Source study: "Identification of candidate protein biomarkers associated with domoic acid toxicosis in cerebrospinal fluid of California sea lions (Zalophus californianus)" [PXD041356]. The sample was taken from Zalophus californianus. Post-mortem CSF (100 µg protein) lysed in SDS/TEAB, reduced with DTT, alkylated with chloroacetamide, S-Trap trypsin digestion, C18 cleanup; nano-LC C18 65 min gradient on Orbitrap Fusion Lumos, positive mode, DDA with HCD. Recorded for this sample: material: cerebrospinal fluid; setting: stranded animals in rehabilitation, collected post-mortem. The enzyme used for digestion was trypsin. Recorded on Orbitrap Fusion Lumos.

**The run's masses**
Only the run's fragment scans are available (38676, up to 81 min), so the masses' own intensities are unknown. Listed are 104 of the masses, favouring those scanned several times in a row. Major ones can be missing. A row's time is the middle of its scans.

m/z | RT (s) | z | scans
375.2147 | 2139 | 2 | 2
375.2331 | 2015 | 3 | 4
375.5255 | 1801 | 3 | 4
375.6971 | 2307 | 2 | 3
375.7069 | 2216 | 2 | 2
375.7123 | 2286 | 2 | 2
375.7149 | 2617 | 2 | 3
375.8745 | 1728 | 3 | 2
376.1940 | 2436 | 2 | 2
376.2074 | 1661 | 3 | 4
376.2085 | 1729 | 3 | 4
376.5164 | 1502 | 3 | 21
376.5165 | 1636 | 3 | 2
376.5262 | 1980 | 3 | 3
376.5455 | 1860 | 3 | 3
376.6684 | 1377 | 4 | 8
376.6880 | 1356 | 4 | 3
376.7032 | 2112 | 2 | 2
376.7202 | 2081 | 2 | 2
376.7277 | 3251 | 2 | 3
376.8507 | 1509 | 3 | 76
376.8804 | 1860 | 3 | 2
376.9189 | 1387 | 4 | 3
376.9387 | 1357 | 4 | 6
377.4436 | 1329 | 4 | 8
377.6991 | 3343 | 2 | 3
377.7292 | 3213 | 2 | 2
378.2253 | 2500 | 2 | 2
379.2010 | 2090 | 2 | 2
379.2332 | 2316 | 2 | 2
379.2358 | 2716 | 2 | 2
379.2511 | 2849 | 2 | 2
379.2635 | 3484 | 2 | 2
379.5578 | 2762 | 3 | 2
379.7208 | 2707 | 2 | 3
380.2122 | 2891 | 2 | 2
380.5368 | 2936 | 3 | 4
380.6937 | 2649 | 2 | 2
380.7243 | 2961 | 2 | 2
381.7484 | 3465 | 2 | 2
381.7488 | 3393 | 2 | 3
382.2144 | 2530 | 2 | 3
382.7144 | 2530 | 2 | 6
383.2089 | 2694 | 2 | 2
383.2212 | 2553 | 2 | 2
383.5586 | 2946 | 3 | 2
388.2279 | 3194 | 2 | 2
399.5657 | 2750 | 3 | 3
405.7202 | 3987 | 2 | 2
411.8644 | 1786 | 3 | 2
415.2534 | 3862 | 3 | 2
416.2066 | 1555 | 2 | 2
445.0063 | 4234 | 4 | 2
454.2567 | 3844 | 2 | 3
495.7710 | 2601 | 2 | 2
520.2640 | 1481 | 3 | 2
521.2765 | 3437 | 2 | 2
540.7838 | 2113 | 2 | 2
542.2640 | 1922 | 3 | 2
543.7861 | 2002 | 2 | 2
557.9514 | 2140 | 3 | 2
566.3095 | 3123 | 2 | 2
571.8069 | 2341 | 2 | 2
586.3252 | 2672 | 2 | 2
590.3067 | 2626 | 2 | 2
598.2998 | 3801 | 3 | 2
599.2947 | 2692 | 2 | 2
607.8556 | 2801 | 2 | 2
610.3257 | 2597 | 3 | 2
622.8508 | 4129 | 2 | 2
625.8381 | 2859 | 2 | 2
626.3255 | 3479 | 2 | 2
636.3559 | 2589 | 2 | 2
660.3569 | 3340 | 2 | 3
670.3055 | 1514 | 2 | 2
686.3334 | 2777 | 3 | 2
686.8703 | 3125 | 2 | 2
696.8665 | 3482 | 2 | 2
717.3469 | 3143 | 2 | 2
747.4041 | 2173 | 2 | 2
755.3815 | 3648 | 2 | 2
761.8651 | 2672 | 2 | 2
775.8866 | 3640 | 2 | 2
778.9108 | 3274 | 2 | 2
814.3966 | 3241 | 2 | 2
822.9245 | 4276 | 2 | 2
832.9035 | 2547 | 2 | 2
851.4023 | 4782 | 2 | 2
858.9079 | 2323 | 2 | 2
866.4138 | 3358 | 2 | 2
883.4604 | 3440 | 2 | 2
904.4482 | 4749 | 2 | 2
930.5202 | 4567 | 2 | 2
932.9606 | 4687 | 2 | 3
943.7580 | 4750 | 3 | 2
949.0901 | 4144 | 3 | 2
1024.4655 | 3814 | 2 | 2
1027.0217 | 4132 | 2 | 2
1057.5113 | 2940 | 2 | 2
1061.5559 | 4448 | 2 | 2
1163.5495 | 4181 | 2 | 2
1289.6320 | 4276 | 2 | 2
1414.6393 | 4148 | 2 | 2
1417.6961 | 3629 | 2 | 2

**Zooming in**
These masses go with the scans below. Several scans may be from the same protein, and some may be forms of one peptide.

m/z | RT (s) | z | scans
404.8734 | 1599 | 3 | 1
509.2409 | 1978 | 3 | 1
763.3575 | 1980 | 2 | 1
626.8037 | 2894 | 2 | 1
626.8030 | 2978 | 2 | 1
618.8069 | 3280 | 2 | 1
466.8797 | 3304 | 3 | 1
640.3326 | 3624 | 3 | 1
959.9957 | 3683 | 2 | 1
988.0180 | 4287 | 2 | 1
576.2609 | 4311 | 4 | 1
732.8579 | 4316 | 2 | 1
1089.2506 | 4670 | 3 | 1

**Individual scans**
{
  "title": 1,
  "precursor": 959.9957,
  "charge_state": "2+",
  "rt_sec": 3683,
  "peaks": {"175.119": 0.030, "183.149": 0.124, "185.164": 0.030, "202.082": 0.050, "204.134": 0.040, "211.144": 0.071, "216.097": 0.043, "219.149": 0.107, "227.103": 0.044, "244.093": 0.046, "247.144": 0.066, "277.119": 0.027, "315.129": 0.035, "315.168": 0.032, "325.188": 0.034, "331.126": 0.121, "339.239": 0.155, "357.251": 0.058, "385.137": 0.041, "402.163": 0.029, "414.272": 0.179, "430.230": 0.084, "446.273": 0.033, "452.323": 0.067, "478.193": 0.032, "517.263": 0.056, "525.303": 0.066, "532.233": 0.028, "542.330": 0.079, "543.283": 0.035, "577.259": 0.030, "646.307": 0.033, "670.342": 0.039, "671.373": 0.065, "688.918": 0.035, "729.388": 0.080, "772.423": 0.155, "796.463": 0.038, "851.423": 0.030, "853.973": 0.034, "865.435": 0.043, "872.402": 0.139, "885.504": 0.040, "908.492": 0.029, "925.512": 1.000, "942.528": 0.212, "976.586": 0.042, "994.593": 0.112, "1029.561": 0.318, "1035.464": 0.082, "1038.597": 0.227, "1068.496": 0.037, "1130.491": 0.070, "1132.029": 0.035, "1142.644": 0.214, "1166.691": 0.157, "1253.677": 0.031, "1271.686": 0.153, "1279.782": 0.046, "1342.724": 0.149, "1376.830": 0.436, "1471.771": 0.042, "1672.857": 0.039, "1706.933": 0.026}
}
Peak annotations:
* 357.251 = y3
* 414.272 = y4
* 542.330 = y5
* 671.373 = y6
* 772.423 = y7
* 885.504 = y8
* 942.528 = y9
* 1029.561 = y10
* 1142.644 = y11
* 1271.686 = y12
* 1342.724 = y13
* 1471.771 = y14
* 247.144 = b2
* 577.259 = b5
* 339.239 = y3-H2O
* 525.303 = y5-NH3
* 1253.677 = y12-H2O
* 219.149 = a2
* 183.149 = int PL-CO
* 202.082 = int SN
* 211.144 = int PL
* 216.097 = int NE-CO
* 244.093 = int NE
* 315.129 = int NEA
* 331.126 = int SNE
* 402.163 = int SNEA
* 478.193 = int FSNE
Interpretation: VFSNEAELSGITEQGPLK (0.99)
Apparently also in the isolation window: VLDSGAPIKIPVGPETLGR (2+, m/z 960.05): y1 175.119, y4 446.273, y7 729.388, y9 925.512, b10 994.593, y10 1038.597, y11 1166.691, y12 1279.782, y13 1376.830

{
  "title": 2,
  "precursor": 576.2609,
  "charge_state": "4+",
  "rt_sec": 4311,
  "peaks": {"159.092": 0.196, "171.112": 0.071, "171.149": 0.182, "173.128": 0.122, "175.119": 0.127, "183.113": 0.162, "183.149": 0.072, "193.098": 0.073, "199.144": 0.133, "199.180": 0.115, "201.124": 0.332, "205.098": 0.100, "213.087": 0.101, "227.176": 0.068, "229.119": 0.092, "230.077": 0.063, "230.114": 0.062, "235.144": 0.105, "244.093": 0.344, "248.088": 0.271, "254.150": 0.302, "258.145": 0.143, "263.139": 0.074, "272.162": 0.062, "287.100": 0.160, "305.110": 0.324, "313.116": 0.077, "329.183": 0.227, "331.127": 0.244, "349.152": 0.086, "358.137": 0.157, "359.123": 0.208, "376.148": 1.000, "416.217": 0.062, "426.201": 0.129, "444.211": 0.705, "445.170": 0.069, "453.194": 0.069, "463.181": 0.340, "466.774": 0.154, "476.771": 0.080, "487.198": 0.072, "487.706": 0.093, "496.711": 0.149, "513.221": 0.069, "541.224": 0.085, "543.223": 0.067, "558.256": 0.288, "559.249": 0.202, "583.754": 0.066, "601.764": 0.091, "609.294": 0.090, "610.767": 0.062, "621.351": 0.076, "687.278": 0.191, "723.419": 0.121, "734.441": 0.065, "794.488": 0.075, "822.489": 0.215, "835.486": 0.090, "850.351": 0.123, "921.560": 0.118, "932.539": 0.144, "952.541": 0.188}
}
Peak annotations: no assignments
Interpretation: unknown

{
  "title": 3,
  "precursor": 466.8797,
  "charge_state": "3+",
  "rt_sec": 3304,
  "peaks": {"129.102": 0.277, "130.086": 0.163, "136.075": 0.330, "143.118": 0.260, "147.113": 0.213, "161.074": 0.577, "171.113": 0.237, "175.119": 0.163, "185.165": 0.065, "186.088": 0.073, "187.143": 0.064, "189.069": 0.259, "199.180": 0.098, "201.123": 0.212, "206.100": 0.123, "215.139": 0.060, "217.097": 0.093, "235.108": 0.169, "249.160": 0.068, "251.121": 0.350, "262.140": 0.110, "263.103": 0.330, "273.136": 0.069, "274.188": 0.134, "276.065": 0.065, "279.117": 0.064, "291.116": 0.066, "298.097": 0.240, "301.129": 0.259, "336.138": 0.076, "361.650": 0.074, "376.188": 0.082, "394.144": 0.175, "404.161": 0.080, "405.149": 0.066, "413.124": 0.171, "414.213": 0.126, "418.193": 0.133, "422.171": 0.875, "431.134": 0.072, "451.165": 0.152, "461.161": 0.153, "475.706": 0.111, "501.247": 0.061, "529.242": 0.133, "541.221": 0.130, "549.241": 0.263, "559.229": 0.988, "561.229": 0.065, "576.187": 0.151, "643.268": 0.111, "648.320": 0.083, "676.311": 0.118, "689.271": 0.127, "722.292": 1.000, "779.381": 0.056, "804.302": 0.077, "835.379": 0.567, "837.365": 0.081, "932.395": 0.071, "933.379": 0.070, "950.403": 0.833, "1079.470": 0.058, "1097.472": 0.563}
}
Peak annotations:
* 147.113 = y1
* 262.140 = y2
* 422.171 = y3
* 559.229 = y4
* 722.292 = y5
* 361.650 = y5^2
* 835.379 = y6
* 418.193 = y6^2
* 950.403 = y7
* 475.706 = y7^2
* 1097.472 = y8
* 549.241 = y8^2
* 643.268 = y10^2
* 171.113 = b2
* 129.102 = y1-H2O
* 130.086 = y1-NH3
* 404.161 = y3-H2O
* 541.221 = y4-H2O
* 932.395 = y7-H2O
* 933.379 = y7-NH3
* 1079.470 = y8-H2O
* 143.118 = a2
* 161.074 = int GM-CO
* 189.069 = int GM
* 235.108 = int FD-CO
* 251.121 = int MF-CO
* 263.103 = int FD
* 273.136 = int YH-CO
* 276.065 = int C(+57.02)D
* 279.117 = int MF
* 298.097 = int HC(+57.02)
* 301.129 = int YH
* 336.138 = int GMF
* 376.188 = int FDI
* 394.144 = int MFD
* 413.124 = int HC(+57.02)D
* 414.213 = int IYH
* 451.165 = int GMFD
* 461.161 = int YHC(+57.02)
* 529.242 = int DIYH
* 576.187 = int YHC(+57.02)D
* 136.075 = imm Y
Interpretation: LGMFDIYHC(+57.02)DK (0.99)

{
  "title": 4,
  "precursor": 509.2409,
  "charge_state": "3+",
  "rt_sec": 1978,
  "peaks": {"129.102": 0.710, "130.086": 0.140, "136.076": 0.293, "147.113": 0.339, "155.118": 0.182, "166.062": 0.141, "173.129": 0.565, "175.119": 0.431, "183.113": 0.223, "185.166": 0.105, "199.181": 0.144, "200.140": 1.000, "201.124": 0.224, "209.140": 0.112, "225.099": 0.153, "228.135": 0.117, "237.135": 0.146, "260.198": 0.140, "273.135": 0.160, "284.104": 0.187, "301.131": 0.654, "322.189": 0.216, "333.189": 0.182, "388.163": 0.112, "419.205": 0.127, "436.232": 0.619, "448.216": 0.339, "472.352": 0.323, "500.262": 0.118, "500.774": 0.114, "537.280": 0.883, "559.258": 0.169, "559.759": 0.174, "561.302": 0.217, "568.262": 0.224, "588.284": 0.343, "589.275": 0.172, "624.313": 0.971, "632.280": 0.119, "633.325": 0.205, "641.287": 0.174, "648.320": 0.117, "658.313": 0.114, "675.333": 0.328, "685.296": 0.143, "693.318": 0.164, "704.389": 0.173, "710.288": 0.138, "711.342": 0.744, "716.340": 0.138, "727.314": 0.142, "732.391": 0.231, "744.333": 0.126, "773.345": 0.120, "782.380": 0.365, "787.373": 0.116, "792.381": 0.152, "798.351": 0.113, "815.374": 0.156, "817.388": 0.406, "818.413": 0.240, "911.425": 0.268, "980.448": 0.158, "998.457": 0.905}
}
Peak annotations:
* 175.119 = y1
* 322.189 = y2
* 436.232 = y3
* 537.280 = y4
* 624.313 = y5
* 711.342 = y6
* 782.380 = y7
* 911.425 = y8
* 998.457 = y9
* 568.262 = y10^2
* 228.135 = b2
* 744.333 = b6
* 815.374 = b7
* 419.205 = y3-NH3
* 980.448 = y9-H2O
* 559.258 = y10-H2O^2
* 641.287 = y11-NH3^2
* 727.314 = b6-NH3
* 798.351 = b7-NH3
* 200.140 = a2
* 716.340 = a6
* 787.373 = a7
* 225.099 = int HS
* 273.135 = int YH-CO
* 301.131 = int YH
* 388.163 = int YHS
* 136.076 = imm Y
* 559.759 = y10-H2O^2 M+1
Interpretation: NLYHSEASSTNFR (0.99)

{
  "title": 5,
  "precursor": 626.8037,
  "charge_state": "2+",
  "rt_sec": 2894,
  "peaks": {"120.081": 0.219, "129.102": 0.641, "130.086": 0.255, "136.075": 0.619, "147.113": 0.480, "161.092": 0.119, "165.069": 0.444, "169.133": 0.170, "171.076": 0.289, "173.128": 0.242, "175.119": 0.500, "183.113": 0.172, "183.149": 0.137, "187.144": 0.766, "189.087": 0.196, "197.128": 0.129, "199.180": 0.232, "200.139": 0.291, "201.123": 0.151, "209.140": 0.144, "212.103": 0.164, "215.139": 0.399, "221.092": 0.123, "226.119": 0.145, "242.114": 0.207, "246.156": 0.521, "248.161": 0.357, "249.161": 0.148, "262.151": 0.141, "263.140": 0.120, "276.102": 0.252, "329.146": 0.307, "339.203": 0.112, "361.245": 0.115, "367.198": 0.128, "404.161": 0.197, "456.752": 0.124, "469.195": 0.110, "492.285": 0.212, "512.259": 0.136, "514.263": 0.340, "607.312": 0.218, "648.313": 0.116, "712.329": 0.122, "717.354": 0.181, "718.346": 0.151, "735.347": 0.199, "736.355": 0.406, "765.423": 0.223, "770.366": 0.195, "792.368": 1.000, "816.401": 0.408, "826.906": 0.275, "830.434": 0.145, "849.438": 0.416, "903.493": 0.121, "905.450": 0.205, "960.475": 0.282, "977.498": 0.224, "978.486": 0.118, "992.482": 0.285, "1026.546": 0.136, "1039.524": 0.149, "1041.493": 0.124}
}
Peak annotations:
* 147.113 = y1
* 248.161 = y2
* 361.245 = y3
* 492.285 = y4
* 607.312 = y5
* 736.355 = y6
* 849.438 = y7
* 977.498 = y8
* 276.102 = b2
* 404.161 = b3
* 129.102 = y1-H2O
* 130.086 = y1-NH3
* 718.346 = y6-H2O
* 960.475 = y8-NH3
* 212.103 = b2-CH4SO
Interpretation: M(+15.99)QQLEDMLTK (0.99)

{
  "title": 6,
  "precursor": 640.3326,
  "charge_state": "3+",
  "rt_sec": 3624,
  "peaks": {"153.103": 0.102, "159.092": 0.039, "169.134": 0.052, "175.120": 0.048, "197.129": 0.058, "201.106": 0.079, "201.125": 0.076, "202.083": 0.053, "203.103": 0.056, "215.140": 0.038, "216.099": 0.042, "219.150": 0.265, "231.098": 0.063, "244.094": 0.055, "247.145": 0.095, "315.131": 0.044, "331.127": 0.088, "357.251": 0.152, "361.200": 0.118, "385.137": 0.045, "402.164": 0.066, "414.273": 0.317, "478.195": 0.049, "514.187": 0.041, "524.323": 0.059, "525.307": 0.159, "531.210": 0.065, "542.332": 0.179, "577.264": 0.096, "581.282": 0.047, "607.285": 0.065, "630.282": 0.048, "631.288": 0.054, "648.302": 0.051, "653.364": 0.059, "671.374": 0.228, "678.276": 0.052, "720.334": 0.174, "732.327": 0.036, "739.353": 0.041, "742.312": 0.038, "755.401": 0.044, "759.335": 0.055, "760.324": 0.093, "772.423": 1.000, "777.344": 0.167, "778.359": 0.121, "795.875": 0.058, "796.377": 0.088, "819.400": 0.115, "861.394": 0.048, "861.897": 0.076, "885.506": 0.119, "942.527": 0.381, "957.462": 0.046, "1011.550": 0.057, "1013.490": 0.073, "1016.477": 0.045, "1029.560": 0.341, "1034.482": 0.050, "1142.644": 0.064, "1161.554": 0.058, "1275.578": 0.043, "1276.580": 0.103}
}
The same neutral mass as scan 1, at another charge. The peaks in common include that scan's y4, y5, y6, y7, y8, y9, y10 and y11.
Peak annotations:
* 357.251 = y3
* 414.273 = y4
* 542.332 = y5
* 671.374 = y6
* 772.423 = y7
* 885.506 = y8
* 942.527 = y9
* 1029.560 = y10
* 1142.644 = y11
* 247.145 = b2
* 577.264 = b5
* 648.302 = b6
* 777.344 = b7
* 1034.482 = b10
* 525.307 = y5-NH3
* 653.364 = y6-H2O
* 755.401 = y7-NH3
* 1011.550 = y10-H2O
* 759.335 = b7-H2O
* 760.324 = b7-NH3
* 1016.477 = b10-H2O
* 219.150 = a2
* 201.125 = int LS
* 202.083 = int SN
* 203.103 = int TE-CO
* 215.140 = int IT
* 216.099 = int NE-CO
* 231.098 = int TE
* 244.094 = int NE
* 315.131 = int NEA
* 331.127 = int SNE
* 402.164 = int SNEA
* 478.195 = int FSNE
Interpretation: VFSNEAELSGITEQGPLK (0.99)
Apparently also in the isolation window: VPMNTVDFGHVTEEWR (3+, m/z 639.64): y1 175.120, b2 197.129, y2 361.200, y5 720.334, y6 819.400, y8 1013.490, y10 1275.578

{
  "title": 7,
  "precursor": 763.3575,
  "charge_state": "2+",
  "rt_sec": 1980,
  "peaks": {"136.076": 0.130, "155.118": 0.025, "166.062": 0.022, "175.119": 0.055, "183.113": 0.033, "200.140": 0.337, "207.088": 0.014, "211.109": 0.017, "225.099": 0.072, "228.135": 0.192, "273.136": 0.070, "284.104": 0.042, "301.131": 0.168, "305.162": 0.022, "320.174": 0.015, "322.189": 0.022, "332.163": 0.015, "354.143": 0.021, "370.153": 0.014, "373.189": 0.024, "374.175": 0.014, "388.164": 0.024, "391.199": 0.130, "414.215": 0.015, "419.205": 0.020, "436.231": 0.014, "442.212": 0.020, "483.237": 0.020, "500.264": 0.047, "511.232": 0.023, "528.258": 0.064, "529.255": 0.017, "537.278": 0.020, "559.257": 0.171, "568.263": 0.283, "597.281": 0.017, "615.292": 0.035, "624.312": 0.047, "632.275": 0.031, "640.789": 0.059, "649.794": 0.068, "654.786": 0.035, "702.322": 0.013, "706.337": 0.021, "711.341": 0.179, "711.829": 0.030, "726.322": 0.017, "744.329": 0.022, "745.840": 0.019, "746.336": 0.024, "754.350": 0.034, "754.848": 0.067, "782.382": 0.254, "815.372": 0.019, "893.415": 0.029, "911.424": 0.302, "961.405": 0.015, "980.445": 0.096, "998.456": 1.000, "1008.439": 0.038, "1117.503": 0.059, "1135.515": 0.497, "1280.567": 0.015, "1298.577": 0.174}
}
Same neutral mass as scan 4, at another charge and at about the same time. The peaks in common include scan 4's y3, y4, y5, y6, y7, y8, y9 and y10^2.
Peak annotations:
* 175.119 = y1
* 322.189 = y2
* 436.231 = y3
* 537.278 = y4
* 624.312 = y5
* 711.341 = y6
* 782.382 = y7
* 911.424 = y8
* 998.456 = y9
* 1135.515 = y10
* 568.263 = y10^2
* 1298.577 = y11
* 649.794 = y11^2
* 706.337 = y12^2
* 228.135 = b2
* 391.199 = b3
* 528.258 = b4
* 615.292 = b5
* 744.329 = b6
* 815.372 = b7
* 305.162 = y2-NH3
* 419.205 = y3-NH3
* 893.415 = y8-H2O
* 980.445 = y9-H2O
* 1117.503 = y10-H2O
* 559.257 = y10-H2O^2
* 1280.567 = y11-H2O
* 640.789 = y11-H2O^2
* 211.109 = b2-NH3
* 373.189 = b3-H2O
* 374.175 = b3-NH3
* 511.232 = b4-NH3
* 597.281 = b5-H2O
* 726.322 = b6-H2O
* 200.140 = a2
* 500.264 = a4
* 754.350 = precursor-H2O^2
* 754.848 = precursor-NH3^2
* 207.088 = int HS-H2O
* 225.099 = int HS
* 273.136 = int YH-CO
* 301.131 = int YH
* 354.143 = int HSE
* 370.153 = int YHS-H2O
* 388.164 = int YHS
* 414.215 = int LYH
* 136.076 = imm Y
Interpretation: NLYHSEASSTNFR (0.99)

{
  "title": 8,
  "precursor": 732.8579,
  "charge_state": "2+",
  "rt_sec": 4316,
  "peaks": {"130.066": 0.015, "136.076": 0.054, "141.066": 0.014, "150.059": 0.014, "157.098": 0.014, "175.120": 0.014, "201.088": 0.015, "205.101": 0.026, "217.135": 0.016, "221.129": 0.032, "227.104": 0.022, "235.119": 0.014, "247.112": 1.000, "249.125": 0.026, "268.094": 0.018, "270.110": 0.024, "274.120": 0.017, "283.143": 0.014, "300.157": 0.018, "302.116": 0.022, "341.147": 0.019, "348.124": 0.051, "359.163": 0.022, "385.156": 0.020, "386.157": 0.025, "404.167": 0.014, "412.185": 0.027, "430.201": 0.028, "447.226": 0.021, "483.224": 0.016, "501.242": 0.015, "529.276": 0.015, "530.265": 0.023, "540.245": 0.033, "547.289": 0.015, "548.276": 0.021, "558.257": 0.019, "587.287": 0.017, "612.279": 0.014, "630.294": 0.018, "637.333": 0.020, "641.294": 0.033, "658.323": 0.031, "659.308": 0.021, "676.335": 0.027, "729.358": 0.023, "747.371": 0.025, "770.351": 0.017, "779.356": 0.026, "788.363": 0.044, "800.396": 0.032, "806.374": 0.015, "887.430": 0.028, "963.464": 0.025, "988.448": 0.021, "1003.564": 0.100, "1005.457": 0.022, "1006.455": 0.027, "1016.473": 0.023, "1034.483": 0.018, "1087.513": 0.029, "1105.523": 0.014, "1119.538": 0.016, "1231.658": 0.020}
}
Peak annotations:
* 150.059 = y1
* 247.112 = y2
* 359.163 = b4
* 430.201 = b5
* 558.257 = b7
* 659.308 = b8
* 806.374 = b9
* 1034.483 = b11
* 1105.523 = b12
* 141.066 = b2-H2O
* 270.110 = b3-H2O
* 341.147 = b4-H2O
* 412.185 = b5-H2O
* 540.245 = b7-H2O
* 641.294 = b8-H2O
* 788.363 = b9-H2O
* 887.430 = b10-H2O
* 1016.473 = b11-H2O
* 1087.513 = b12-H2O
* 201.088 = int EA
* 221.129 = int TF-CO
* 249.125 = int TF
* 300.157 = int VEA
* 447.226 = int FVEA
Interpretation: GTEAAGATFVEAIPM (0.99)

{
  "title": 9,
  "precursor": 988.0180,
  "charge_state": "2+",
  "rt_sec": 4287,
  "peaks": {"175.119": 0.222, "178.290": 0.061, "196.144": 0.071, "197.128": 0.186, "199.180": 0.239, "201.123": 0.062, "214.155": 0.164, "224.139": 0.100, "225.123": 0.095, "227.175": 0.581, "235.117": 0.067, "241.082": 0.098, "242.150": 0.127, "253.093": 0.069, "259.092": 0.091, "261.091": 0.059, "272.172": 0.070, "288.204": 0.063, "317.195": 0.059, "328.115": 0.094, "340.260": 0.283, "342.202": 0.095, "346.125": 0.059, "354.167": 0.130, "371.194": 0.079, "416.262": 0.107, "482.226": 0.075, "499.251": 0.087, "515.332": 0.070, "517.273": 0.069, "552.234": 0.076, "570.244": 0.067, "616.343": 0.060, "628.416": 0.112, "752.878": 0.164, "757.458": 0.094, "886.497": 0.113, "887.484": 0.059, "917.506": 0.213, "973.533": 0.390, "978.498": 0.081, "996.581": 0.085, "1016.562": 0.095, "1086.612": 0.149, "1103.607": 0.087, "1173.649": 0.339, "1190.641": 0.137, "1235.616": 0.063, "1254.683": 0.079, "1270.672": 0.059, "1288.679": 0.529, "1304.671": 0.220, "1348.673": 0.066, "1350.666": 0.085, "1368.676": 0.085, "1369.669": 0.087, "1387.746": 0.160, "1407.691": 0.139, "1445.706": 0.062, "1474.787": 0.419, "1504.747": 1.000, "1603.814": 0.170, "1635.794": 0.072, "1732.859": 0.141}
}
Peak annotations:
* 175.119 = y1
* 317.195 = y3
* 517.273 = y5
* 616.343 = y6
* 917.506 = y9
* 1016.562 = y10
* 1103.607 = y11
* 1190.641 = y12
* 1350.666 = y13
* 1407.691 = y14
* 1504.747 = y15
* 752.878 = y15^2
* 1635.794 = y16
* 227.175 = b2
* 340.260 = b3
* 199.180 = a2
Interpretation: IILMPGC(+57.02)SSVSTLVAEAAR (0.90)
Apparently also in the isolation window: QLEESVDSLSEELVQLR (2+, m/z 987.50): b2 242.150, y2 288.204, b3 371.194, y3 416.262, y4 515.332, y5 628.416, y6 757.458, y7 886.497, y8 973.533, y9 1086.612, y10 1173.649, y11 1288.679, y12 1387.746, y14 1603.814, y15 1732.859

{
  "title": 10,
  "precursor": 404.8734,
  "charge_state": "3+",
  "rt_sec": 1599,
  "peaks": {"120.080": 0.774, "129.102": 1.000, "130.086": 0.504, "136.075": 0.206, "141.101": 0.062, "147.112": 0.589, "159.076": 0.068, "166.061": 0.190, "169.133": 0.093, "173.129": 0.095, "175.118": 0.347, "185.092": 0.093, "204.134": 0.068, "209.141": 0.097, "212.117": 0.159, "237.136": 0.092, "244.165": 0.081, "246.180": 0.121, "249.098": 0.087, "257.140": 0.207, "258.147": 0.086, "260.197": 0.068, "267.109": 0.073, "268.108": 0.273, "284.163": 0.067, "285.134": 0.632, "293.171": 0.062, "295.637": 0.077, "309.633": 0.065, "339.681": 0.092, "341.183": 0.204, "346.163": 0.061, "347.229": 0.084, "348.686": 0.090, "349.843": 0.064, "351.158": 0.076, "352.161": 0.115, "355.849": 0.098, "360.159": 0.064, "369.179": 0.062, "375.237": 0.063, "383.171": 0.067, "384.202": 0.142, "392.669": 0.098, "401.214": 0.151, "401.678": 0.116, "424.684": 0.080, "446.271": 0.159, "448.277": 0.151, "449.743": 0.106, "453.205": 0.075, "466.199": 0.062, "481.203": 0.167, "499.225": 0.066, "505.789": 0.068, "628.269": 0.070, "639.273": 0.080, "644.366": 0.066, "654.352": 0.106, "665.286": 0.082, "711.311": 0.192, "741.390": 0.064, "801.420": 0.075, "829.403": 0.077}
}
Peak annotations:
* 147.112 = y1
* 246.180 = y2
* 347.229 = y3
* 448.277 = y4
* 293.171 = y5^2
* 829.403 = y7
* 355.849 = y9^3
* 285.134 = b2
* 384.202 = b3
* 499.225 = b4
* 628.269 = b5
* 383.171 = b6^2
* 129.102 = y1-H2O
* 130.086 = y1-NH3
* 284.163 = y5-H2O^2
* 348.686 = y6-H2O^2
* 424.684 = b7-H2O^2
* 257.140 = a2
* 352.161 = int HVD
* 481.203 = int HVDE
* 120.080 = imm F
Interpretation: FHVDEHTTVK (0.99)

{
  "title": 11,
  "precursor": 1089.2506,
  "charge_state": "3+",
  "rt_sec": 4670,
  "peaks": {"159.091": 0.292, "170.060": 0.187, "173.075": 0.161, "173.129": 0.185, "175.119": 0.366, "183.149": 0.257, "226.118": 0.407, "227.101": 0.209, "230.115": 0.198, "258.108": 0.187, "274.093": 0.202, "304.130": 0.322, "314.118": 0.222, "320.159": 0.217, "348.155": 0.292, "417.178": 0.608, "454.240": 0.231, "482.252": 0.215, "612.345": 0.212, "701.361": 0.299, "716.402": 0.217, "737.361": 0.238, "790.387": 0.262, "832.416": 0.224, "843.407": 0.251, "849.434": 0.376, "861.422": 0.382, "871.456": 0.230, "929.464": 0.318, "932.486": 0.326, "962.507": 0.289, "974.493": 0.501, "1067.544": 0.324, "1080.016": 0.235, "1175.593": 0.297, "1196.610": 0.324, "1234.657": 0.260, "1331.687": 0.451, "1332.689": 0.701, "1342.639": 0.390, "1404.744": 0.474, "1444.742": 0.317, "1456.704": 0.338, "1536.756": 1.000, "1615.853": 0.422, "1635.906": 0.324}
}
Peak annotations: no assignments
Interpretation: no confident match

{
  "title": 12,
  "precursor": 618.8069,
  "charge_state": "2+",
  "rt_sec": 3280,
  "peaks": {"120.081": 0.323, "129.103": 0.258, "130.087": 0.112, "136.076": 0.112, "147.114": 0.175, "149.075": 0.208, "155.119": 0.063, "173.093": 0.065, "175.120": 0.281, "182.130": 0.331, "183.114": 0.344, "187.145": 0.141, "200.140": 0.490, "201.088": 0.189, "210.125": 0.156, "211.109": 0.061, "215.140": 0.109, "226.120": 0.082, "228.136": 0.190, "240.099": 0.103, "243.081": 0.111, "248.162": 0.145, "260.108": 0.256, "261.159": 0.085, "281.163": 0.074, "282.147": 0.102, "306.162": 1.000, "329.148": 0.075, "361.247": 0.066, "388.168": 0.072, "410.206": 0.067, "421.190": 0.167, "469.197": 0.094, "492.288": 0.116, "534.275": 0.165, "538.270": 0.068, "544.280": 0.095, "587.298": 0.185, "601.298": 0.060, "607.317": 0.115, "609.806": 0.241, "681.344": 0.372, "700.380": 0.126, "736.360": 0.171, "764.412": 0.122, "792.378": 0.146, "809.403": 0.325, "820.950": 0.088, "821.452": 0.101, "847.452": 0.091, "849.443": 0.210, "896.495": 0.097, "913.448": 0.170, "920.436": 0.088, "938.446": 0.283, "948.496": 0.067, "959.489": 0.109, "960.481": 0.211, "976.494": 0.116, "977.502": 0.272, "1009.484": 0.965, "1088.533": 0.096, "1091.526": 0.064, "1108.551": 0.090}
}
Compared with scan 5, this peptide measures about 15.99 Da lighter. The peaks in common include scan 5's y1, y2, y3, y4, y5, y6, y7 and y8. Moved by the same mass: that scan's b2 to 260.108, b3 to 388.168.
Peak annotations:
* 147.114 = y1
* 248.162 = y2
* 361.247 = y3
* 492.288 = y4
* 607.317 = y5
* 736.360 = y6
* 849.443 = y7
* 977.502 = y8
* 260.108 = b2
* 388.168 = b3
* 129.103 = y1-H2O
* 130.087 = y1-NH3
* 959.489 = y8-H2O
* 960.481 = y8-NH3
* 1088.533 = y9-NH3
* 544.280 = y9-H2O^2
* 243.081 = b2-NH3
* 609.806 = precursor-H2O^2
Interpretation: MQQLEDMLTK (0.99)

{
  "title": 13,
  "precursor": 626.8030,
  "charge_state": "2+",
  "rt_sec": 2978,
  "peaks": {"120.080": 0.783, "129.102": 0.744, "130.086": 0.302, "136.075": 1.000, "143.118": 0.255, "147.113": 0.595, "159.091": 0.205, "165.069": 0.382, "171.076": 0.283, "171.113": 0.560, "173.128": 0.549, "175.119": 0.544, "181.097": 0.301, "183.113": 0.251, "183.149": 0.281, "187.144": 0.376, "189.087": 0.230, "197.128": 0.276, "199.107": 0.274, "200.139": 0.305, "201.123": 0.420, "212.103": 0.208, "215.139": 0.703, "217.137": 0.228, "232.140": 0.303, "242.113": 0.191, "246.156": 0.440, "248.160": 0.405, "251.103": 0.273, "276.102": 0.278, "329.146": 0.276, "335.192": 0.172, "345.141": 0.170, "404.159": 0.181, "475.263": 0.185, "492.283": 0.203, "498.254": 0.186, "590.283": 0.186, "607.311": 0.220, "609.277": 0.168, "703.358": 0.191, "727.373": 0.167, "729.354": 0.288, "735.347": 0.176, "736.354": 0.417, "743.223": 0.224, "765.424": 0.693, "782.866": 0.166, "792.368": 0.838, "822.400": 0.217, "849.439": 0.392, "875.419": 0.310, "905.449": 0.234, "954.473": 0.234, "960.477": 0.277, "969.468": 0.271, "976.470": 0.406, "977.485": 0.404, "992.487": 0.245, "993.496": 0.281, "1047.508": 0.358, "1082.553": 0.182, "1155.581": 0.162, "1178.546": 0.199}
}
Same precursor as scan 5. Shared peaks include scan 5's b2, b3, y1, y2, y4, y5, y6 and y7.
Peak annotations:
* 147.113 = y1
* 248.160 = y2
* 492.283 = y4
* 607.311 = y5
* 736.354 = y6
* 849.439 = y7
* 276.102 = b2
* 404.159 = b3
* 129.102 = y1-H2O
* 130.086 = y1-NH3
* 475.263 = y4-NH3
* 590.283 = y5-NH3
* 960.477 = y8-NH3
* 212.103 = b2-CH4SO
Interpretation: M(+15.99)QQLEDMLTK (0.99)

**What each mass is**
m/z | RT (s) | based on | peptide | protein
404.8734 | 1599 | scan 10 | FHVDEHTTVK | Alpha-1-antitrypsin (A0A6P9FKJ0)
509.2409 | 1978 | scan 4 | NLYHSEASSTNFR | Alpha-1-antitrypsin (A0A6P9FKJ0)
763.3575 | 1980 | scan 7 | NLYHSEASSTNFR | Alpha-1-antitrypsin (A0A6P9FKJ0)
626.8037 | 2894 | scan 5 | M(+15.99)QQLEDMLTK | Alpha-1-antitrypsin (A0A6P9FKJ0)
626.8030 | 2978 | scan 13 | M(+15.99)QQLEDMLTK | Alpha-1-antitrypsin (A0A6P9FKJ0)
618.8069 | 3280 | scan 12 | MQQLEDMLTK | Alpha-1-antitrypsin (A0A6P9FKJ0)
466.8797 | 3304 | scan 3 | LGMFDIYHC(+57.02)DK | Alpha-1-antitrypsin (A0A6P9FKJ0)
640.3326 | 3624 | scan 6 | VFSNEAELSGITEQGPLK | Alpha-1-antitrypsin (A0A6P9FKJ0)
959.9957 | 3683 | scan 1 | VFSNEAELSGITEQGPLK | Alpha-1-antitrypsin (A0A6P9FKJ0)
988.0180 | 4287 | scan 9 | IILMPGC(+57.02)SSVSTLVAEAAR | GABBR1
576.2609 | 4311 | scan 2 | unlabelled | -
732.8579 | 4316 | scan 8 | GTEAAGATFVEAIPM | Alpha-1-antitrypsin (A0A6P9FKJ0)
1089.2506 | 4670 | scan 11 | unlabelled | -

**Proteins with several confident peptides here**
- Scans 1, 3, 4, 5, 6, 7, 8, 10, 12 and 13: 6 peptides of Alpha-1-antitrypsin (LOC113909083, A0A6P9FKJ0). These scans cover residues 163-175, 235-244, 251-261, 287-296, 338-355 and 371-385 of its 421 residues.